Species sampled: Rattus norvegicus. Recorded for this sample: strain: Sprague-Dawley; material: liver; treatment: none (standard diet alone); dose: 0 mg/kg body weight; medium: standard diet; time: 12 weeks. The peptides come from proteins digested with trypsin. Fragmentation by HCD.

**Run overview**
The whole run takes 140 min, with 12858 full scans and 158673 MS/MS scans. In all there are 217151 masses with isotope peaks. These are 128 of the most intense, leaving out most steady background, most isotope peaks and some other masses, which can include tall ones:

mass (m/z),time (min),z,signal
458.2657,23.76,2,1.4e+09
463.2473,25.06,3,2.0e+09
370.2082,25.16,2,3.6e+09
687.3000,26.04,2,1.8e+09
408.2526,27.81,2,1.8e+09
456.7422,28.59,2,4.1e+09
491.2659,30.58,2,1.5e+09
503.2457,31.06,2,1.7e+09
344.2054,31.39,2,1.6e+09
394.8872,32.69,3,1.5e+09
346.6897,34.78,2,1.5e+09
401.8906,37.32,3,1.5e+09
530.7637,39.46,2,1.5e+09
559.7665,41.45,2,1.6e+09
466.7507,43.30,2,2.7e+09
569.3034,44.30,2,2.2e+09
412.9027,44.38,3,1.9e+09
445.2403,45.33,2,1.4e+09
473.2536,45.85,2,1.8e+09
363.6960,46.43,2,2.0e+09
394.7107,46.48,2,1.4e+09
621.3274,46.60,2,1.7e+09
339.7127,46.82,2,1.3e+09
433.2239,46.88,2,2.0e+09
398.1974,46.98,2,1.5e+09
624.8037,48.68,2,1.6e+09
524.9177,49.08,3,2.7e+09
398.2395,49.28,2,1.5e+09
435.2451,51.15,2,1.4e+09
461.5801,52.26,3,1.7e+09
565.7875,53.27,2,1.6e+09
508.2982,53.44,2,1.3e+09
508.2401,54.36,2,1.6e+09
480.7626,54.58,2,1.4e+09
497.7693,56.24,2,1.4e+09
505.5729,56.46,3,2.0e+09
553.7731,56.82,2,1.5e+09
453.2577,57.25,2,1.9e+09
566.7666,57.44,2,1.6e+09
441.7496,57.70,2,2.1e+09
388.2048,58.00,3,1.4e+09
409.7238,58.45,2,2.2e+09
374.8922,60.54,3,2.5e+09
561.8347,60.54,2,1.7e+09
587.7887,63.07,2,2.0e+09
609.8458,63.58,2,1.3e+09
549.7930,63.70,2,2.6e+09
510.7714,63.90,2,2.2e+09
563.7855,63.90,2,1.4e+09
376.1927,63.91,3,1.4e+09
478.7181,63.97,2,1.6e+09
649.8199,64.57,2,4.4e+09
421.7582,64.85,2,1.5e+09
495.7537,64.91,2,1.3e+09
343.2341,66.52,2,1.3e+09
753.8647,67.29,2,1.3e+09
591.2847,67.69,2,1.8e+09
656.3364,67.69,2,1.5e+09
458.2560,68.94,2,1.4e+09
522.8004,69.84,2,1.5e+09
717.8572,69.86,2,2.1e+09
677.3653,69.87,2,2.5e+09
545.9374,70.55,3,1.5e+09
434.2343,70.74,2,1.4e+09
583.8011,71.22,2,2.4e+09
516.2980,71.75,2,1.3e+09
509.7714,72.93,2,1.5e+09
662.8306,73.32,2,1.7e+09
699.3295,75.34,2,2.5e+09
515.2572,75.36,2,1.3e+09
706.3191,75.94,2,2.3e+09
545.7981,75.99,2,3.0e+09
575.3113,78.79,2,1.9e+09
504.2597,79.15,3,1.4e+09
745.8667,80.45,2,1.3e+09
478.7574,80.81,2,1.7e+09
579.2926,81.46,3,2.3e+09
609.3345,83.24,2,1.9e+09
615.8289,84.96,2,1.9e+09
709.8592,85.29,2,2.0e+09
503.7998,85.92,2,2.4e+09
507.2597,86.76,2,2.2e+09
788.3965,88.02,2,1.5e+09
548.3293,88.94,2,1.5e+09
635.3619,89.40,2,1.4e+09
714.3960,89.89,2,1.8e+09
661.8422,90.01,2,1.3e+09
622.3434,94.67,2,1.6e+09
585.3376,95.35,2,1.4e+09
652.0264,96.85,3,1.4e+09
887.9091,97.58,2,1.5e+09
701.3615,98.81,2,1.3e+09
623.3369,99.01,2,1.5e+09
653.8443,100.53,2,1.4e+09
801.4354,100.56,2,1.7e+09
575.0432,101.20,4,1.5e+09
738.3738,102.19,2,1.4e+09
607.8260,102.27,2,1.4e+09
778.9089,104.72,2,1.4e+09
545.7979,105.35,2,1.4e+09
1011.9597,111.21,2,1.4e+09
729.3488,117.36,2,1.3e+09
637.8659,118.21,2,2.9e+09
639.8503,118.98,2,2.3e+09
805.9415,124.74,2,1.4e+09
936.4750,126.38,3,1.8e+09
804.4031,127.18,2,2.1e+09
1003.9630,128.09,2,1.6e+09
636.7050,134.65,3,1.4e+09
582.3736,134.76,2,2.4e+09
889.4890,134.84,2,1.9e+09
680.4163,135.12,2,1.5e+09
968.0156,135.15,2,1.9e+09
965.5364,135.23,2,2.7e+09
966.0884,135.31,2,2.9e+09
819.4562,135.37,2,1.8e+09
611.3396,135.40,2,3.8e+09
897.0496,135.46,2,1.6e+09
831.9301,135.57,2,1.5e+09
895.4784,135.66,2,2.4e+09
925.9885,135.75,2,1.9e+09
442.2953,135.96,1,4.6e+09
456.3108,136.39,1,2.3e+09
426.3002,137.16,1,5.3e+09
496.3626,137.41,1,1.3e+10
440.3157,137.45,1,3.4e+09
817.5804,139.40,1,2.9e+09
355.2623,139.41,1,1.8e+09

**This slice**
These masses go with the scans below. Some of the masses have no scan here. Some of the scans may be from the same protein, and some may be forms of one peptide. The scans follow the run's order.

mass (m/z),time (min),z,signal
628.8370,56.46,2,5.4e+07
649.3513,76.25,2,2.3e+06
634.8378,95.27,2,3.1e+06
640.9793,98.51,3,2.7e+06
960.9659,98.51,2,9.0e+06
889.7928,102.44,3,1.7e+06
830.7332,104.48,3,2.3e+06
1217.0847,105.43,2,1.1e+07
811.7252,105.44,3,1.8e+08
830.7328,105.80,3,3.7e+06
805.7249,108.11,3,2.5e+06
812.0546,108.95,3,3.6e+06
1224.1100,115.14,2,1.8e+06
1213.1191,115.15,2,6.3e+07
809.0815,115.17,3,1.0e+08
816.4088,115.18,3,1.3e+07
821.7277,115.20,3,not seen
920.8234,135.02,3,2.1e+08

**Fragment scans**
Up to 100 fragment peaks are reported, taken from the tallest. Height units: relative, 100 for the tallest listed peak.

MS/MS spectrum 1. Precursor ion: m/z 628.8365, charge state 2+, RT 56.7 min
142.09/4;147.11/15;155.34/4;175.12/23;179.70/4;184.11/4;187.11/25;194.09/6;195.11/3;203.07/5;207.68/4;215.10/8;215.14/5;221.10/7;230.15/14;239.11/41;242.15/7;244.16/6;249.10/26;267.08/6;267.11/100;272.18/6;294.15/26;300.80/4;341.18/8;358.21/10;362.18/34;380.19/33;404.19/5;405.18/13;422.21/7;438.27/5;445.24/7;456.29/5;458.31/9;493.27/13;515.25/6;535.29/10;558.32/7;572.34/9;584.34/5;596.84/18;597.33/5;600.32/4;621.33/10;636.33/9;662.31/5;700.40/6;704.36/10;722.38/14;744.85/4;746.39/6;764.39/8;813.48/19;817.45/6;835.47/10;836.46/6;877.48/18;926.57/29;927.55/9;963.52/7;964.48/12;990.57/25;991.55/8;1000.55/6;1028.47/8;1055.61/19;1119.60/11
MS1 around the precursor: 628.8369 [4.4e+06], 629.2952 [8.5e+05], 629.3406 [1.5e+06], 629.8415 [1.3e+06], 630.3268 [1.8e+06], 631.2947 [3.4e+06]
Top candidate: HEIIQTLQM[Oxidation]K [99%]
Assigned peaks: 267.11 is b2, 239.11 is a2, 362.18 is b3-H2O, 380.19 is b3, 926.57 is y8-CH4SO, 249.10 is b2-H2O, 294.15 is y2, 990.57 is y8, 1055.61 is y9-CH4SO, 813.48 is y7-CH4SO, 877.48 is y7, 147.11 is y1, 722.38 is b6, 230.15 is y2-CH4SO, 493.27 is b4, 405.18 is y3-NH3, 1119.60 is y9, 704.36 is b6-H2O, 835.47 is b7, 621.33 is b5, 358.21 is y3-CH4SO, 535.29 is y4, 636.33 is y5, 572.34 is y5-CH4SO, 764.39 is y6, 963.52 is b8, 242.15 is internal-IQ, 422.21 is y3, 700.40 is y6-CH4SO, 817.45 is b7-H2O, 746.39 is y6-H2O, 404.19 is y3-H2O, 215.14 is internal-TL

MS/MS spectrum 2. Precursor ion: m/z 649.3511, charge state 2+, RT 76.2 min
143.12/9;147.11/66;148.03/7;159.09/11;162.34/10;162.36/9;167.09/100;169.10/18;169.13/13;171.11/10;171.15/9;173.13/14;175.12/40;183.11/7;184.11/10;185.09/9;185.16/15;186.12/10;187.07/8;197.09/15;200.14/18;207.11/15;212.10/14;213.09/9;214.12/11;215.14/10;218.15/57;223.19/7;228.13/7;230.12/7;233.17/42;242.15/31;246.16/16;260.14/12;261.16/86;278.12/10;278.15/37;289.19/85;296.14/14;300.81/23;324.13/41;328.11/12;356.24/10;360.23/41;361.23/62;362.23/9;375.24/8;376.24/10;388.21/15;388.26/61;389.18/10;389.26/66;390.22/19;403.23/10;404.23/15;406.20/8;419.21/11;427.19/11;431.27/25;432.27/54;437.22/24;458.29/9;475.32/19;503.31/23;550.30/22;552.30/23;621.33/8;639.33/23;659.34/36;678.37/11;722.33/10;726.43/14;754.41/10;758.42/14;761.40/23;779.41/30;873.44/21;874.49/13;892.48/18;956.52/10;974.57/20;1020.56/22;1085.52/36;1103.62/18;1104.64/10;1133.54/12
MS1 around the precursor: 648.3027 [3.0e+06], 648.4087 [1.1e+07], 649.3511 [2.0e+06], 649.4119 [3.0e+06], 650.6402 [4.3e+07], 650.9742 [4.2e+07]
Top candidate: H[Carbamidomethyl]EIIQTLQMK [85%]; else another sequence or form [15%]
Assigned peaks: 167.09 is a1, 147.11 is y1, 324.13 is b2, 278.15 is y2, 779.41 is b6, 437.22 is b3, 761.40 is b6-H2O, 550.30 is b4, 1020.56 is b8, 974.57 is y8, 892.48 is b7, 1103.62 is y9, 388.21 is y3-H2O, 296.14 is a2, 874.49 is b7-H2O, 260.14 is y2-H2O, 678.37 is b5, 419.21 is b3-H2O, 389.18 is y3-NH3

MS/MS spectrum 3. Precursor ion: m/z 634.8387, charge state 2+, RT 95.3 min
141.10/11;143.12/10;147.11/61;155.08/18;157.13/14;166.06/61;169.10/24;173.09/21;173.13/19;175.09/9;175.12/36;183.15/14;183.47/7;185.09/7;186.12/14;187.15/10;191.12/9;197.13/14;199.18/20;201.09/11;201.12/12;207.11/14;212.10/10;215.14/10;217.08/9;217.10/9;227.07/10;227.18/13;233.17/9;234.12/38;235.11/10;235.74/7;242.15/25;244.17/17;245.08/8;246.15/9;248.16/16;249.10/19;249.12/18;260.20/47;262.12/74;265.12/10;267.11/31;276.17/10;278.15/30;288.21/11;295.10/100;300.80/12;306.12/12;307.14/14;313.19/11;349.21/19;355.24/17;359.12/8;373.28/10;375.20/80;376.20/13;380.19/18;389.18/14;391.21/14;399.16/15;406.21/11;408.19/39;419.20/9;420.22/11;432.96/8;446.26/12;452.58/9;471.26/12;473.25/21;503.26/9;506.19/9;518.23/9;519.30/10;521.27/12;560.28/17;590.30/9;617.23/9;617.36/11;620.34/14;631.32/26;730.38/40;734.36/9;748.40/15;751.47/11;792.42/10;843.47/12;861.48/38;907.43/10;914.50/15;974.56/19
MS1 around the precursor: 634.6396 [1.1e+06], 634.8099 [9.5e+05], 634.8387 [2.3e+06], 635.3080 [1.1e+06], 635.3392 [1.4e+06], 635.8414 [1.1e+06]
Compared with scan 2, the neutral mass is about 29.02 Da lighter. The peaks in common include scan 2's y1, y2 and y8. Shifted by that mass: scan 2's b2 to 295.10, b3 to 408.19, b4 to 521.27.
Top candidate: [Formyl]-HEIIQTLQMK [90%]
Assigned peaks: 295.10 is b2, 147.11 is y1, 166.06 is b1, 730.38 is y6-H2O, 408.19 is b3, 861.48 is y7, 267.11 is a2, 278.15 is y2, 631.32 is b5-H2O, 974.56 is y8, 380.19 is a3, 355.24 is internal-IIQ, 748.40 is y6, 389.18 is y3-NH3, 620.34 is y5, 471.26 is internal-QTLQ, 521.27 is b4, 843.47 is y7-H2O, 406.21 is y3, 519.30 is y4, 503.26 is b4-H2O

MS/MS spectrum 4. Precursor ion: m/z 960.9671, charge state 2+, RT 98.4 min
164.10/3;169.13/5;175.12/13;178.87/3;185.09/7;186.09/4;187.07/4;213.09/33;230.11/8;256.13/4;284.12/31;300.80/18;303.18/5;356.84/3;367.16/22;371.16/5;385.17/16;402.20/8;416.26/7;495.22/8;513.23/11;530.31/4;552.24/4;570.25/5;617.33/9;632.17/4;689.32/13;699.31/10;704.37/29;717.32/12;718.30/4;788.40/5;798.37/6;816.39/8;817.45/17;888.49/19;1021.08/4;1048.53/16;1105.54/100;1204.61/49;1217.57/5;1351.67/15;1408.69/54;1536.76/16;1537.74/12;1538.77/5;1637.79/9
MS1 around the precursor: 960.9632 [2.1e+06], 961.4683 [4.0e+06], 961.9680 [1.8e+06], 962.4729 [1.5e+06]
Top candidate: PDATQGFVGC[Carbamidomethyl]ALSSNIQR [99%]
Assigned peaks: 1105.54 is y10, 1408.69 is y13, 1204.61 is y11, 213.09 is b2, 284.12 is b3, 704.37 is y6, 367.16 is b4-H2O, 888.49 is y8, 817.45 is y7, 1048.53 is y9, 1536.76 is y14, 385.17 is b4, 1351.67 is y12, 175.12 is y1, 689.32 is a7, 717.32 is b7, 513.23 is b5, 699.31 is b7-H2O, 1637.79 is y15, 617.33 is y5, 816.39 is b8, 230.11 is internal-TQ, 495.22 is b5-H2O, 402.20 is internal-LSSN, 185.09 is a2, 416.26 is y3, 798.37 is b8-H2O, 303.18 is y2, 1217.57 is b12, 788.40 is a8, 570.25 is b6, 552.24 is b6-H2O, 186.09 is internal-QG, 187.07 is internal-DA, 530.31 is y4, 256.13 is a3

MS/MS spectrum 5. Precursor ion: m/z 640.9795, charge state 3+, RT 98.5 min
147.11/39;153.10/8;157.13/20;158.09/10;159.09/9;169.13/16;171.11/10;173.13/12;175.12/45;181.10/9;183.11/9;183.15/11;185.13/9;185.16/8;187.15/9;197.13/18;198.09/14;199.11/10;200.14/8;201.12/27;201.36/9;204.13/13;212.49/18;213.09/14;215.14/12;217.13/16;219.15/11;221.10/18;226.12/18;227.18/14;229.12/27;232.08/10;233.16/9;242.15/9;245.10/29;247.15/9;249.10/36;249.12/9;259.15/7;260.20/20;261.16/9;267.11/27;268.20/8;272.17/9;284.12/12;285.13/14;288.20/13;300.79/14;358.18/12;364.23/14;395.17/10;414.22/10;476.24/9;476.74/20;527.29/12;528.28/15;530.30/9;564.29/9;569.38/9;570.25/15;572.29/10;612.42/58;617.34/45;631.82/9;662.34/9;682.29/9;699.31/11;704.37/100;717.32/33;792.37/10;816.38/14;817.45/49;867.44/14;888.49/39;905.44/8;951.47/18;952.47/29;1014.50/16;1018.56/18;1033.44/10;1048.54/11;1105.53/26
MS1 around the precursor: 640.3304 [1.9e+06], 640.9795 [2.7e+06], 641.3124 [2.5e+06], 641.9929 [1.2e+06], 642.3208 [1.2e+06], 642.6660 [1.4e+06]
Same neutral mass as scan 4, in a different charge state and at about the same time. Shared peaks include scan 4's b7, b8, y1, y4, y5, y6, y7 and y8.
Top candidate: PDATQGFVGC[Carbamidomethyl]ALSSNIQR [99%]
Assigned peaks: 704.37 is y6, 817.45 is y7, 175.12 is y1, 617.34 is y5, 888.49 is y8, 717.32 is b7, 570.25 is b6, 213.09 is b2, 816.38 is b8, 284.12 is b3, 699.31 is b7-H2O, 158.09 is y1-NH3, 1033.44 is b10, 530.30 is y4

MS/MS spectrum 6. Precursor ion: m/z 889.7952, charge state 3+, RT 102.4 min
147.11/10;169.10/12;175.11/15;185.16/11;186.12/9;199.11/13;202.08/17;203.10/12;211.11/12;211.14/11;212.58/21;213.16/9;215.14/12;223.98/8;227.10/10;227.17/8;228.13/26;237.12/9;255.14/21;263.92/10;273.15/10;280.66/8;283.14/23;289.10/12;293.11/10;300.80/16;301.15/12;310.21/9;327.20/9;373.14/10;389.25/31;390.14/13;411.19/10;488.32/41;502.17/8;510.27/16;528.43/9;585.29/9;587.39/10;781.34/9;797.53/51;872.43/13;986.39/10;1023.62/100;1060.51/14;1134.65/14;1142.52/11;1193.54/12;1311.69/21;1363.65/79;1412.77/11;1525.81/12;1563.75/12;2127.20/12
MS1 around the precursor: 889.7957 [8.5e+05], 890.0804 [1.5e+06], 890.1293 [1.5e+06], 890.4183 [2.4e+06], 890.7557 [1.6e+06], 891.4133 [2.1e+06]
Top candidate: GGSVQVLEDQELTC[Carbamidomethyl]QPEPLVVK[Carbamidomethyl]GK [40%]; else another sequence or form [60%]
Assigned peaks: 1023.62 is y9, 797.53 is y7, 488.32 is y4, 389.25 is y3, 228.13 is internal-VQ, 283.14 is b4-H2O, 1311.69 is y11, 202.08 is b3, 510.27 is b6-H2O, 1134.65 is y10-NH3, 199.11 is internal-PE-CO, 289.10 is internal-C[Carbamidomethyl]Q, 301.15 is b4, 1525.81 is y13, 215.14 is internal-LT, 185.16 is internal-VL-CO, 1142.52 is b11, 211.14 is internal-PL, 1412.77 is y12, 273.15 is a4, 227.10 is internal-PE, 373.14 is internal-EDQ, 147.11 is y1, 411.19 is b5-H2O, 587.39 is y5, 327.20 is internal-VQV, 213.16 is internal-VL, 186.12 is y2-H2O, 310.21 is internal-PLV

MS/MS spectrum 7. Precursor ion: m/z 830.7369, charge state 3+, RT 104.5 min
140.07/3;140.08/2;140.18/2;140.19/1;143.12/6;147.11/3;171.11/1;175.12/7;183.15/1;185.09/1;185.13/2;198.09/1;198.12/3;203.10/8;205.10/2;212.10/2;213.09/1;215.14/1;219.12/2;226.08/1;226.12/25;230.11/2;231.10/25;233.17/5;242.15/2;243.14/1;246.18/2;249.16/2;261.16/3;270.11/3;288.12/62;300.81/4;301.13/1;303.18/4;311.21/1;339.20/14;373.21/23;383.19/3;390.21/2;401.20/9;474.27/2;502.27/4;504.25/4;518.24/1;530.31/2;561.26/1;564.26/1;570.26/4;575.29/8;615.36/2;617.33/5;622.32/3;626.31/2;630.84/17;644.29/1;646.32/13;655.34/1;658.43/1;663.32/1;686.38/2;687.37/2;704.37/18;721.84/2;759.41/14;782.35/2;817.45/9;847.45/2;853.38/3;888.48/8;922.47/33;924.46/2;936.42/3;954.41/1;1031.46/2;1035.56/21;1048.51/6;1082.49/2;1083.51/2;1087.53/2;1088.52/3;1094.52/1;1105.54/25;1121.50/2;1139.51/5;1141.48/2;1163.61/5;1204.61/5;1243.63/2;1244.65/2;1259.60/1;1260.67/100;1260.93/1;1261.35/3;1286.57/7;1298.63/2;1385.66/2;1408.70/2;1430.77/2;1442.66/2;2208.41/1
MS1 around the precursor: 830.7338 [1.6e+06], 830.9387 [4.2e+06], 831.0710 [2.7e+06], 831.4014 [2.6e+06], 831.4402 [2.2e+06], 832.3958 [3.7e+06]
Relative to scan 4, the neutral mass is about 569.27 Da heavier. Shared peaks include that scan's y5, y6, y7, y8, y9, y10, y11 and y13. Shifted by that mass: that scan's b2 to 782.35 (b6 here), b3 to 853.38 (b7 here), b5 to 1082.49 (b9 here), b6 to 1139.51 (b10 here), b7 to 1286.57 (b11 here).
Top candidate: FLH[Carbamidomethyl]DPDATQGFVGC[Carbamidomethyl]ALSSNIQR [60%]; else [Carbamidomethyl]-FLHDPDATQGFVGC[Carbamidomethyl]ALSSNIQR [10%]; else another sequence or form [30%]
Too few site-determining ions to place the modification firmly.
Assigned peaks, taking the likeliest candidate: 288.12 is internal-DAT, 1105.54 is y10, 704.37 is y6, 817.45 is y7, 888.48 is y8, 175.12 is y1, 1286.57 is b11, 1048.51 is y9, 1139.51 is b10, 1204.61 is y11, 617.33 is y5, 233.17 is a2, 570.26 is b4, 303.18 is y2, 853.38 is b7, 270.11 is internal-DAT-H2O, 936.42 is b8-H2O, 261.16 is b2, 1088.52 is y10-NH3, 530.31 is y4, 1442.66 is b13, 1082.49 is b9, 1121.50 is b10-H2O, 1087.53 is y10-H2O, 782.35 is b6, 721.84 is b13++, 1385.66 is b12, 219.12 is b3-H2O++, 1408.70 is y13, 1094.52 is b20++, 561.26 is b10-H2O++

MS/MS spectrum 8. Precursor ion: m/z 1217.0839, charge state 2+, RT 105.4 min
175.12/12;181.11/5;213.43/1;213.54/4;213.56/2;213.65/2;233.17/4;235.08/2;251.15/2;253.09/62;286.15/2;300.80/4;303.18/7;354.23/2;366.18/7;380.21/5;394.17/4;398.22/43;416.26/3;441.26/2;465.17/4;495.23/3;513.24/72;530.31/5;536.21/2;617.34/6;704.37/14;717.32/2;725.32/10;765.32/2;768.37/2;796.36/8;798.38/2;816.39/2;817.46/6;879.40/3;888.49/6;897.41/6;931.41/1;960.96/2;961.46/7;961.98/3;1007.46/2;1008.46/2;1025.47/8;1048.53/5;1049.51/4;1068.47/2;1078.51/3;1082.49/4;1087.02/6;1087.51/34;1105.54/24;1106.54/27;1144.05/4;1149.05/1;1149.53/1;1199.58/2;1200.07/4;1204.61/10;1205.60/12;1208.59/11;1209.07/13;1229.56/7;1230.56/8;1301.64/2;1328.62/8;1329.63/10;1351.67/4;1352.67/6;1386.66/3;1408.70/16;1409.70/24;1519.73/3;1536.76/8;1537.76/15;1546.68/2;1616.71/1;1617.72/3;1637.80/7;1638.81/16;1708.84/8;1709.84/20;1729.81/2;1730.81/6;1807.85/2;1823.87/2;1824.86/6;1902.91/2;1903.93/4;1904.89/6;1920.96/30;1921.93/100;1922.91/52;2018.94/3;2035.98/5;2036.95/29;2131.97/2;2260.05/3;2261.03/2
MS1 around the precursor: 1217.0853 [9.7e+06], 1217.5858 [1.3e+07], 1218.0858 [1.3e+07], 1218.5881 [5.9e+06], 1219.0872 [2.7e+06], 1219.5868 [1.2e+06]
Compared with scan 4, this peptide measures about 512.23 Da heavier. Recurring here: scan 4's y8, y9, y10, y11, y12, y13, y14 and y15. Moved by the same mass: that scan's b2 to 725.32 (b6 here), b3 to 796.36 (b7 here), b4 to 897.41 (b8 here), b5 to 1025.47 (b9 here), b6 to 1082.49 (b10 here).
Top candidate: FLHDPDATQGFVGC[Carbamidomethyl]ALSSNIQR [99%]
Assigned peaks: 513.24 is b4, 253.09 is internal-HD, 398.22 is b3, 1106.54 is y10 13C, 1105.54 is y10, 1409.70 is y13 13C, 1408.70 is y13, 704.37 is y6, 1205.60 is y11 13C, 175.12 is y1, 1329.63 is b12 13C, 1204.61 is y11, 725.32 is b6, 796.36 is b7, 1708.84 is y16, 1025.47 is b9, 1536.76 is y14, 1328.62 is b12, 1230.56 is b11 13C, 366.18 is internal-LHD, 303.18 is y2, 1637.80 is y15, 1229.56 is b11, 617.34 is y5, 817.46 is y7, 1352.67 is y12 13C, 888.49 is y8, 897.41 is b8, 380.21 is b3-H2O, 1048.53 is y9, 530.31 is y4, 1351.67 is y12, 465.17 is internal-HDPD, 233.17 is a2, 1082.49 is b10, 879.40 is b8-H2O, 2018.94 is y19-NH3, 495.23 is b4-H2O, 1617.72 is b15 13C, 416.26 is y3, 1519.73 is y14-NH3, 1008.46 is b9-H2O 13C, 251.15 is internal-LH, 1823.87 is y17, 960.96 is y18++, 1007.46 is b9-H2O, 1729.81 is b16, 768.37 is a7, 286.15 is y2-NH3, 1902.91 is y18-H2O, 1616.71 is b15

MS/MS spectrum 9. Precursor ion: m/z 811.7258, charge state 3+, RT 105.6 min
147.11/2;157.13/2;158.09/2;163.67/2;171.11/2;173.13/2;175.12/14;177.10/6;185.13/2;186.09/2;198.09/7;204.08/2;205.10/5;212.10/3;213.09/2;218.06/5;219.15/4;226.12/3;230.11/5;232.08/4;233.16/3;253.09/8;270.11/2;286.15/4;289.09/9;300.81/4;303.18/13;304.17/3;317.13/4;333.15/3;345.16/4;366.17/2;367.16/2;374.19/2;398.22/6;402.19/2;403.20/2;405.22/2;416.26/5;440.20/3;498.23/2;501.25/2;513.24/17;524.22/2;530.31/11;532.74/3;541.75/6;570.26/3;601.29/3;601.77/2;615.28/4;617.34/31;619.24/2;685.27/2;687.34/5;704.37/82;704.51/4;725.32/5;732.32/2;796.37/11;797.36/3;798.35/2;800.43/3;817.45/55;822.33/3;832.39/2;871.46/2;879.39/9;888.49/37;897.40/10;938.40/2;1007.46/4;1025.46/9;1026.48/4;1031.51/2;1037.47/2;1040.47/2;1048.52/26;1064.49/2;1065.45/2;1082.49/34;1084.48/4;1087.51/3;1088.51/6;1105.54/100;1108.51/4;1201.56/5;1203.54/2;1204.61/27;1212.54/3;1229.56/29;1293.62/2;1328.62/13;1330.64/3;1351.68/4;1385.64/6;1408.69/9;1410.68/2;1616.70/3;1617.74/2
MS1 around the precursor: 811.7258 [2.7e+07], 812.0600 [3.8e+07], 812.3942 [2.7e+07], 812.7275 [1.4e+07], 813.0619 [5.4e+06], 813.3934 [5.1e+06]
Same neutral mass as scan 8, in a different charge state and at about the same time. Recurring here: that scan's y6, y7, y8, y9, y10, y11, y12 and y13.
Top candidate: FLHDPDATQGFVGC[Carbamidomethyl]ALSSNIQR [99%]
Assigned peaks: 1105.54 is y10, 704.37 is y6, 817.45 is y7, 888.49 is y8, 1082.49 is b10, 617.34 is y5, 1229.56 is b11, 1204.61 is y11, 1048.52 is y9, 513.24 is b4, 175.12 is y1, 1328.62 is b12, 303.18 is y2, 796.37 is b7, 530.31 is y4, 897.40 is b8, 289.09 is internal-GC[Carbamidomethyl]A, 1408.69 is y13, 1025.46 is b9, 879.39 is b8-H2O, 253.09 is internal-HD, 398.22 is b3, 177.10 is internal-GF-CO, 1385.64 is b13, 1088.51 is y10-NH3, 541.75 is b10++, 218.06 is internal-GC[Carbamidomethyl], 725.32 is b6, 1201.56 is a11, 230.11 is internal-TQ, 205.10 is internal-GF, 687.34 is y6-NH3, 416.26 is y3, 615.28 is b11++, 317.13 is internal-VGC[Carbamidomethyl], 286.15 is y2-NH3, 345.16 is internal-C[Carbamidomethyl]AL, 1007.46 is b9-H2O, 232.08 is internal-C[Carbamidomethyl]A, 1351.68 is y12, 212.10 is internal-TQ-H2O, 1616.70 is b15, 304.17 is internal-GFV, 233.16 is a2, 800.43 is y7-NH3, 532.74 is b10-H2O++, 440.20 is b8-H2O++, 1212.54 is b11-NH3, 333.15 is internal-QGF, 1064.49 is b10-H2O, 185.13 is internal-AL, 186.09 is internal-QG, 204.08 is internal-C[Carbamidomethyl]A-CO, 871.46 is y8-NH3, 1065.45 is b10-NH3, 158.09 is y1-NH3, 213.09 is internal-DP, 157.13 is internal-AL-CO, 366.17 is internal-LHD

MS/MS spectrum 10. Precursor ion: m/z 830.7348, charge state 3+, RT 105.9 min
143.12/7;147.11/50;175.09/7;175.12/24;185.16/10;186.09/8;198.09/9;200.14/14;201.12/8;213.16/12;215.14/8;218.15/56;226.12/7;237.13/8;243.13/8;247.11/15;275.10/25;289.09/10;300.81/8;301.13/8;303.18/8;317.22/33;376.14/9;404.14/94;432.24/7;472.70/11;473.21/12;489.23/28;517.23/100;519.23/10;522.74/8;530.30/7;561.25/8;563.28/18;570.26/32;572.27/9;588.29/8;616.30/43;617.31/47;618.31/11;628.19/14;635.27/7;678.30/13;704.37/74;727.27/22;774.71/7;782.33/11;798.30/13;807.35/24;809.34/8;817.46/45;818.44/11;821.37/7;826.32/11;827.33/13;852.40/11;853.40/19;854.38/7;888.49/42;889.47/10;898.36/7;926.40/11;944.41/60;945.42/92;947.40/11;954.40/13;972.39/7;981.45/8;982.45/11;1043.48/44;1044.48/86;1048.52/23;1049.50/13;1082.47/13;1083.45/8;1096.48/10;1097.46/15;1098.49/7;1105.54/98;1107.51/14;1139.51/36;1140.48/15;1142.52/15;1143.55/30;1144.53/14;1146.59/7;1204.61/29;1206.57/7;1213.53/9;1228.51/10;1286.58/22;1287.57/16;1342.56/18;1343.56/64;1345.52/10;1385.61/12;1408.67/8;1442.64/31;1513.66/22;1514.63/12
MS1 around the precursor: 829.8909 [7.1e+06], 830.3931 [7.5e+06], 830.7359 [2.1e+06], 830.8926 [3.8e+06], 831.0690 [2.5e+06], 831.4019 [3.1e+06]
Against scan 9, this peptide measures about 57.03 Da heavier. The peaks in common include that scan's y4, y6, y7, y8, y9, y10, y11 and y13. Moved by the same mass: that scan's b4 to 570.26, b6 to 782.33, b9 to 1082.47, b10 to 1139.51, b11 to 1286.58.
Top candidate: FLH[Carbamidomethyl]DPDATQGFVGC[Carbamidomethyl]ALSSNIQR [70%]; else [Carbamidomethyl]-FLHDPDATQGFVGC[Carbamidomethyl]ALSSNIQR [10%]; else another sequence or form [20%]
Too few site-determining ions to place the modification firmly.
Assigned peaks, taking the likeliest candidate: 1105.54 is y10, 704.37 is y6, 817.46 is y7, 888.49 is y8, 1139.51 is b10, 570.26 is b4, 1204.61 is y11, 175.12 is y1, 1048.52 is y9, 1286.58 is b11, 1082.47 is b9, 782.33 is b6, 303.18 is y2, 1408.67 is y13, 561.25 is b10-H2O++, 530.30 is y4, 635.27 is b11-NH3++

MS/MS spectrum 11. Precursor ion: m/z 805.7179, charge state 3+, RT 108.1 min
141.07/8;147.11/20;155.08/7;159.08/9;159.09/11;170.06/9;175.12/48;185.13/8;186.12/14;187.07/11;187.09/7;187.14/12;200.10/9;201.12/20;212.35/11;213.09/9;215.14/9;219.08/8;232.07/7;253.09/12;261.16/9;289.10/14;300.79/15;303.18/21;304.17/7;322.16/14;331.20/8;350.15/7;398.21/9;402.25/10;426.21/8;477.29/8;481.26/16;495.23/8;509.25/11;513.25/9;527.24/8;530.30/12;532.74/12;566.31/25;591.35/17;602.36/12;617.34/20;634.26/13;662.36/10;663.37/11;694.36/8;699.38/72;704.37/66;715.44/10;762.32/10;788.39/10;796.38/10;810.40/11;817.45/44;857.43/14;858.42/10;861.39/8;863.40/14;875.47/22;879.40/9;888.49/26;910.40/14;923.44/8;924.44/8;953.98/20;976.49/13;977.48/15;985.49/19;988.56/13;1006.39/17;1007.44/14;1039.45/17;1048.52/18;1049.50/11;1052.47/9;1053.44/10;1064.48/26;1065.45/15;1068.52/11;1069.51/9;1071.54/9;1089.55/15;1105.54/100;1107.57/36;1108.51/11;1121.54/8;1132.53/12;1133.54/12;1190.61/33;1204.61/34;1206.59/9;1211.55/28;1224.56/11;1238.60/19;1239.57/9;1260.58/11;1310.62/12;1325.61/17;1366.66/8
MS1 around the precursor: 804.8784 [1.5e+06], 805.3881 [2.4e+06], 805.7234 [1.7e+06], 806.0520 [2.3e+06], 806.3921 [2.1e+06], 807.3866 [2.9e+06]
Against scan 8, this peptide measures about 18.02 Da lighter. The peaks in common include scan 8's y4, y5, y6, y7, y8, y9, y10 and y11. Shifted by that mass: scan 8's b8 to 879.40, b10 to 1064.48, b11 to 1211.55, b12 to 1310.62.
Top candidate: FLHDPDAT[Dehydrated]QGFVGC[Carbamidomethyl]ALSSNIQR [55%]; else FLHDPD[Dehydrated]ATQGFVGC[Carbamidomethyl]ALSSNIQR [30%]; else another sequence or form [15%]
Too few site-determining ions to place the modification firmly.
Assigned peaks, taking the likeliest candidate: 1105.54 is y10, 704.37 is y6, 175.12 is y1, 817.45 is y7, 1204.61 is y11, 1211.55 is b11, 888.49 is y8, 1064.48 is b10, 303.18 is y2, 617.34 is y5, 1048.52 is y9, 289.10 is internal-GC[Carbamidomethyl]A, 1310.62 is b12, 530.30 is y4, 532.74 is b10++, 810.40 is y15++, 261.16 is b2, 513.25 is b4, 398.21 is b3, 879.40 is b8, 861.39 is b8-H2O

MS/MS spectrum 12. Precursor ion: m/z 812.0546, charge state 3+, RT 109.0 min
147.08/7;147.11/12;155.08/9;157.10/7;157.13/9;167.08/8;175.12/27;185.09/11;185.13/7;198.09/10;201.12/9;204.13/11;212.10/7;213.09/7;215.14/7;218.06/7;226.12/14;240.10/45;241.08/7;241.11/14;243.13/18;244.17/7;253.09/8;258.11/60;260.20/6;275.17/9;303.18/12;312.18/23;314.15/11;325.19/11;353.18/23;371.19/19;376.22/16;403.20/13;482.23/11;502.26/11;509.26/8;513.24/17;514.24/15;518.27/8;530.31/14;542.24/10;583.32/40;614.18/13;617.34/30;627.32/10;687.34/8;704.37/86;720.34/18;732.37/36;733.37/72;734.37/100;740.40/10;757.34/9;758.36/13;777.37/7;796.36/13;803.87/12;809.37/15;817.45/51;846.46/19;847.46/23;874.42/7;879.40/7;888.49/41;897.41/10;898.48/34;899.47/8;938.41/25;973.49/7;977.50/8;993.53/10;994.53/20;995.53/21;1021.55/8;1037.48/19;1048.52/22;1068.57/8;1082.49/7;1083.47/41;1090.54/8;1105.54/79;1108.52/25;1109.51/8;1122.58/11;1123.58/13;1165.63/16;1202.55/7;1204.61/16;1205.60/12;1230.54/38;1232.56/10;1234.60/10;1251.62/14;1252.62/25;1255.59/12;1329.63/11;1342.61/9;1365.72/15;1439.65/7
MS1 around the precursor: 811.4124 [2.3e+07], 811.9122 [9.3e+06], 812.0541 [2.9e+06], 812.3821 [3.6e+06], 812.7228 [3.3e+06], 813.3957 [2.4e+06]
Compared with scan 9, this peptide measures about 0.99 Da heavier. Recurring here: scan 9's y2, y5, y6, y7, y8, y9, y10 and y11. Moved by the same mass, divided by the ion's charge: scan 9's b10 to 1083.47, b10++ to 542.24, b11 to 1230.54.
Top candidate: FLHDPDATQ[Deamidated]GFVGC[Carbamidomethyl]ALSSNIQR [95%]
Assigned peaks: 704.37 is y6, 1105.54 is y10, 817.45 is y7, 888.49 is y8, 1083.47 is b10, 1230.54 is b11, 617.34 is y5, 175.12 is y1, 1048.52 is y9, 513.24 is b4, 1204.61 is y11, 796.36 is b7, 303.18 is y2, 542.24 is b10++, 897.41 is b8, 687.34 is y6-NH3, 879.40 is b8-H2O, 1202.55 is a11

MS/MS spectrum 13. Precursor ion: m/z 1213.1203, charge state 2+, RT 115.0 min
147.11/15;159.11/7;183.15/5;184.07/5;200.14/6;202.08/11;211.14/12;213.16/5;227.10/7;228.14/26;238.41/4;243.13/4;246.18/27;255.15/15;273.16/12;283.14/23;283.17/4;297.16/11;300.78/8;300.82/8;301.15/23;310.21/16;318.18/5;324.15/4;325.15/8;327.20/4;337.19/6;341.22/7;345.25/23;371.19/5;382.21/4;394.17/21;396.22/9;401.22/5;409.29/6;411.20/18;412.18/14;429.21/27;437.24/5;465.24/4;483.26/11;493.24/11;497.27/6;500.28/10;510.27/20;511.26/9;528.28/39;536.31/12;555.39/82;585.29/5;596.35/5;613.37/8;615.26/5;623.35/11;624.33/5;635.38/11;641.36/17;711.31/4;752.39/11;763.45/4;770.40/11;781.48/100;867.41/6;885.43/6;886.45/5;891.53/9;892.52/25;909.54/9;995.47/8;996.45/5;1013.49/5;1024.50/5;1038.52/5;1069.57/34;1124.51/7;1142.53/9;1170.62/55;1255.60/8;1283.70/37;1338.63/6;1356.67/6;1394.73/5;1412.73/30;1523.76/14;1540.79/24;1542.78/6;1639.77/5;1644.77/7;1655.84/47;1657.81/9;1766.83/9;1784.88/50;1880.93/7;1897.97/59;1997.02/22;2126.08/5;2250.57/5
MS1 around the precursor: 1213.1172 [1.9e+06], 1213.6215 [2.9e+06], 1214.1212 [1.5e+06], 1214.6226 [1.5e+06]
Top candidate: GGSVQVLEDQELTC[Carbamidomethyl]QPEPLVVK [99%]
Assigned peaks: 781.48 is y7, 555.39 is y5, 1897.97 is y16, 1170.62 is y10, 1784.88 is y15, 1655.84 is y14, 528.28 is b6, 1283.70 is y11, 1069.57 is y9, 1412.73 is y12, 246.18 is y2, 429.21 is b5, 228.14 is internal-VQ, 892.52 is y8-NH3, 1540.79 is y13, 283.14 is b4-H2O, 301.15 is b4, 345.25 is y3, 1997.02 is y17, 510.27 is b6-H2O, 411.20 is b5-H2O, 641.36 is b7, 310.21 is internal-PLV, 147.11 is y1, 412.18 is b5-NH3, 273.16 is a4, 211.14 is internal-PL, 536.31 is internal-PEPLV, 770.40 is b8, 752.39 is b8-H2O, 623.35 is b7-H2O, 635.38 is internal-PEPLVV, 202.08 is b3, 500.28 is a6, 1142.53 is b11, 909.54 is y8, 891.53 is y8-H2O, 995.47 is b10-H2O, 613.37 is a7, 1880.93 is y16-NH3, 1644.77 is b15, 1124.51 is b11-H2O, 227.10 is internal-PE, 341.22 is internal-QVL, 885.43 is b9, 1356.67 is b13, 867.41 is b9-H2O, 1394.73 is y12-H2O, 624.33 is b7-NH3, 401.22 is a5, 184.07 is b3-H2O, 1013.49 is b10, 437.24 is internal-PEPL, 183.15 is internal-PL-CO, 371.19 is internal-QEL, 996.45 is b10-NH3, 213.16 is internal-VL, 243.13 is internal-LE, 324.15 is internal-PEP, 327.20 is internal-VQV

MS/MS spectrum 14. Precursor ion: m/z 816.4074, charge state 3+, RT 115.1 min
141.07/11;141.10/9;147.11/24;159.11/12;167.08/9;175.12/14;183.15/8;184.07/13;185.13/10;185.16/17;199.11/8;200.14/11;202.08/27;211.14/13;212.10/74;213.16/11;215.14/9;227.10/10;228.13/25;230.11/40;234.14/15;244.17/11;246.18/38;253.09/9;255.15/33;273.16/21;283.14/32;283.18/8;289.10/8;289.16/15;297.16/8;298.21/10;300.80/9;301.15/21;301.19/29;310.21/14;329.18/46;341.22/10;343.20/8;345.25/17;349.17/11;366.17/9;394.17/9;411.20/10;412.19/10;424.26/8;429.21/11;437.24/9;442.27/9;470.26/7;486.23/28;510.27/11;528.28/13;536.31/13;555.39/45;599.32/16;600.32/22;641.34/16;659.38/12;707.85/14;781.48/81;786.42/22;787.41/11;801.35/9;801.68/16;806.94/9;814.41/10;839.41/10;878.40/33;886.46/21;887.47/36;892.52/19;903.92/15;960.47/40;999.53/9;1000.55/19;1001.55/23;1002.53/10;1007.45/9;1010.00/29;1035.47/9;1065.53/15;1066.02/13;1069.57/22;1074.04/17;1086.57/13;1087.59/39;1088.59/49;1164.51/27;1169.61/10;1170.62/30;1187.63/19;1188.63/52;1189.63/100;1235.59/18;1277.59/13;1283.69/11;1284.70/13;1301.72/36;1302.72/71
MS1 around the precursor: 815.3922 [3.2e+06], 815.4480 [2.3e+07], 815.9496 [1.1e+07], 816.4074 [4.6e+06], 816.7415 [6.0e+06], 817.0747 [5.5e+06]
Relative to scan 13, the neutral mass is about 21.97 Da heavier. Shared peaks include scan 13's y1, y2, y3, y5, y7, y9, y10 and y11. Moved by the same mass: scan 13's b10 to 1035.47, b11 to 1164.51.
Top candidate: GGSVQVLEDQELTC[Carbamidomethyl]QPEPLVVK with a sodium ion in place of a proton (+21.982 Da) (unlocalised) [90%]
Assigned peaks: 781.48 is y7, 555.39 is y5, 960.47 is y16++, 246.18 is y2, 283.14 is b4-H2O, 1170.62 is y10, 1010.00 is y17++, 202.08 is b3, 1164.51 is b11, 147.11 is y1, 1069.57 is y9, 301.15 is b4, 273.16 is a4, 892.52 is y8-NH3, 345.25 is y3, 1074.04 is y18++, 1065.53 is y18-NH3++, 903.92 is y15++, 310.21 is internal-PLV, 1284.70 is y11 13C, 184.07 is b3-H2O, 536.31 is internal-PEPLV, 1277.59 is b12, 528.28 is b6, 429.21 is b5, 510.27 is b6-H2O, 1283.69 is y11, 411.20 is b5-H2O, 341.22 is internal-QVL, 412.19 is b5-NH3, 839.41 is y14++, 437.24 is internal-PEPL, 1035.47 is b10, 470.26 is internal-QVLE

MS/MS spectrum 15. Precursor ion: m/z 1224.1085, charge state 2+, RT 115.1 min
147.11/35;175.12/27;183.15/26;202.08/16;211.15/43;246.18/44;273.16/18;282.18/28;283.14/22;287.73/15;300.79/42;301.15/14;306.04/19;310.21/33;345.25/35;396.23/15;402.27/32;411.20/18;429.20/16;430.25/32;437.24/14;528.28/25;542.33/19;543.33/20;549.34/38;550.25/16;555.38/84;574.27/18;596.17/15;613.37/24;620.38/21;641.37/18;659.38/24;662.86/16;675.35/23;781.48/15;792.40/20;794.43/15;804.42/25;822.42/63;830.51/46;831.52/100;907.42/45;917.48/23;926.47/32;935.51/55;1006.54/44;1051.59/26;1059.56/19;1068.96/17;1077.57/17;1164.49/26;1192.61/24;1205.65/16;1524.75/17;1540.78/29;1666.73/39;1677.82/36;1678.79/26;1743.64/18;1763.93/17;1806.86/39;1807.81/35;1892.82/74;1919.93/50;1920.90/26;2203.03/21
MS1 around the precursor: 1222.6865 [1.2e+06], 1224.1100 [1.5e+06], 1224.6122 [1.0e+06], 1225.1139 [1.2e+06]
Same neutral mass as scan 14, in a different charge state and at about the same time. Shared peaks include that scan's b4, b5, b6, y1, y2, y3, y5 and y7.
Top candidate: GGSVQVLEDQELTC[Carbamidomethyl]QPEPLVVK with a sodium ion in place of a proton (+21.982 Da) (unlocalised) [90%]
Assigned peaks: 555.38 is y5, 1892.82 is b17, 1919.93 is y16, 907.42 is b9, 246.18 is y2, 1806.86 is y15, 1666.73 is b15, 1677.82 is y14, 147.11 is y1, 345.25 is y3, 310.21 is internal-PLV, 1540.78 is y13, 528.28 is b6, 283.14 is b4-H2O, 273.16 is a4, 641.37 is b7, 411.20 is b5-H2O, 202.08 is b3, 429.20 is b5, 781.48 is y7, 437.24 is internal-PEPL, 301.15 is b4

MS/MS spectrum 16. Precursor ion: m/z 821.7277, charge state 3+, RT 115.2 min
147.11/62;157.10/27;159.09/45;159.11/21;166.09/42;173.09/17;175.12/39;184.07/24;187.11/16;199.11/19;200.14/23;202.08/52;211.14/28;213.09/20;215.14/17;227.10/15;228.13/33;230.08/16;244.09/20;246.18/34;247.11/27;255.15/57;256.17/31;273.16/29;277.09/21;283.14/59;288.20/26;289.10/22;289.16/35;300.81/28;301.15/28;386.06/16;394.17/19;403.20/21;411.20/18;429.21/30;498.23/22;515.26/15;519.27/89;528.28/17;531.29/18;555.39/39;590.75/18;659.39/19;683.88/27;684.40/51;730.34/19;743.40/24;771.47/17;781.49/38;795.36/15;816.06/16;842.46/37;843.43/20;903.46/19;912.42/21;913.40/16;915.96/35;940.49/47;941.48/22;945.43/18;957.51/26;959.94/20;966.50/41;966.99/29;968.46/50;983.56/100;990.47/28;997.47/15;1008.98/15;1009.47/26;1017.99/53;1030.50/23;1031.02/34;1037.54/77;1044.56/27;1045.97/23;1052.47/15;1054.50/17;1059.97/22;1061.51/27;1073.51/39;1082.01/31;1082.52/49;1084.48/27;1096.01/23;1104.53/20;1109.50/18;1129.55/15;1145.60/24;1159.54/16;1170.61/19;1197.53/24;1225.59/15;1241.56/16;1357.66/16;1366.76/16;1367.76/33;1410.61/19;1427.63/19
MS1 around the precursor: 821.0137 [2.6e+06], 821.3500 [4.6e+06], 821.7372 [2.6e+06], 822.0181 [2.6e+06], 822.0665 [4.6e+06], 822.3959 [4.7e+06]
Top candidate: GGSVQVLEDQELTC[Carbamidomethyl]QPEPLVVK plus a calcium ion in place of two protons (+37.947 Da), site not determined [40%]; else another sequence or form [60%]
Assigned peaks: 147.11 is y1, 283.14 is b4-H2O, 1017.99 is y17++, 202.08 is b3, 968.46 is y16++, 1082.52 is y18++ 13C, 555.39 is y5, 1073.51 is y18-NH3++, 781.49 is y7, 246.18 is y2, 1082.01 is y18++, 429.21 is b5, 273.16 is a4, 301.15 is b4, 1009.47 is y17-NH3++, 184.07 is b3-H2O, 959.94 is y16-NH3++, 1170.61 is y10, 411.20 is b5-H2O, 528.28 is b6, 816.06 is parent-NH3+++, 1008.98 is y17-H2O++

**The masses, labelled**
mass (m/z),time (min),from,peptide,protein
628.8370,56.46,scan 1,HEIIQTLQM[Oxidation]K,Selenbp1
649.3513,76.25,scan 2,H[Carbamidomethyl]EIIQTLQMK,Selenbp1
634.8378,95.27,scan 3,[Formyl]-HEIIQTLQMK,Selenbp1
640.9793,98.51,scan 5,PDATQGFVGC[Carbamidomethyl]ALSSNIQR,Selenbp1
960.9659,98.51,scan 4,PDATQGFVGC[Carbamidomethyl]ALSSNIQR,Selenbp1
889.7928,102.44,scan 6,GGSVQVLEDQELTC[Carbamidomethyl]QPEPLVVK[Carbamidomethyl]GK (only a guess),"Selenbp1, if the peptide is right"
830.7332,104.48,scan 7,FLH[Carbamidomethyl]DPDATQGFVGC[Carbamidomethyl]ALSSNIQR (uncertain),"Selenbp1, if the peptide is right"
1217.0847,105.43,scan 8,FLHDPDATQGFVGC[Carbamidomethyl]ALSSNIQR,Selenbp1
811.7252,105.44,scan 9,FLHDPDATQGFVGC[Carbamidomethyl]ALSSNIQR,Selenbp1
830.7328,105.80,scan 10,FLH[Carbamidomethyl]DPDATQGFVGC[Carbamidomethyl]ALSSNIQR (uncertain),"Selenbp1, if the peptide is right"
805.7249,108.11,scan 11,FLHDPDAT[Dehydrated]QGFVGC[Carbamidomethyl]ALSSNIQR (site uncertain),Selenbp1
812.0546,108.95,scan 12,FLHDPDATQ[Deamidated]GFVGC[Carbamidomethyl]ALSSNIQR,Selenbp1
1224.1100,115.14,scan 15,GGSVQVLEDQELTC[Carbamidomethyl]QPEPLVVK + a sodium ion in place of a proton (+21.982 Da) (site open),Selenbp1
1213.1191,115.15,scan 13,GGSVQVLEDQELTC[Carbamidomethyl]QPEPLVVK,Selenbp1
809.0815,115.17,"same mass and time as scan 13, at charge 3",GGSVQVLEDQELTC[Carbamidomethyl]QPEPLVVK,Selenbp1
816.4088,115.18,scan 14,"GGSVQVLEDQELTC[Carbamidomethyl]QPEPLVVK plus a sodium ion in place of a proton (+21.982 Da), site not determined",Selenbp1
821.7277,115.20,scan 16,GGSVQVLEDQELTC[Carbamidomethyl]QPEPLVVK + a calcium ion in place of two protons (+37.947 Da) (site open) (only a guess),"Selenbp1, if the peptide is right"
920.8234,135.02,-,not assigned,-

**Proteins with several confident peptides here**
- Scans 1, 2, 3, 4, 5, 8, 9, 11, 12, 13, 14 and 15: 4 peptides of Methanethiol oxidase (Selenbp1, Q8VIF7). These scans cover residues 236-245, 255-276 and 358-379 of its 472 residues. Scans 6, 7, 10 and 16 may belong here too.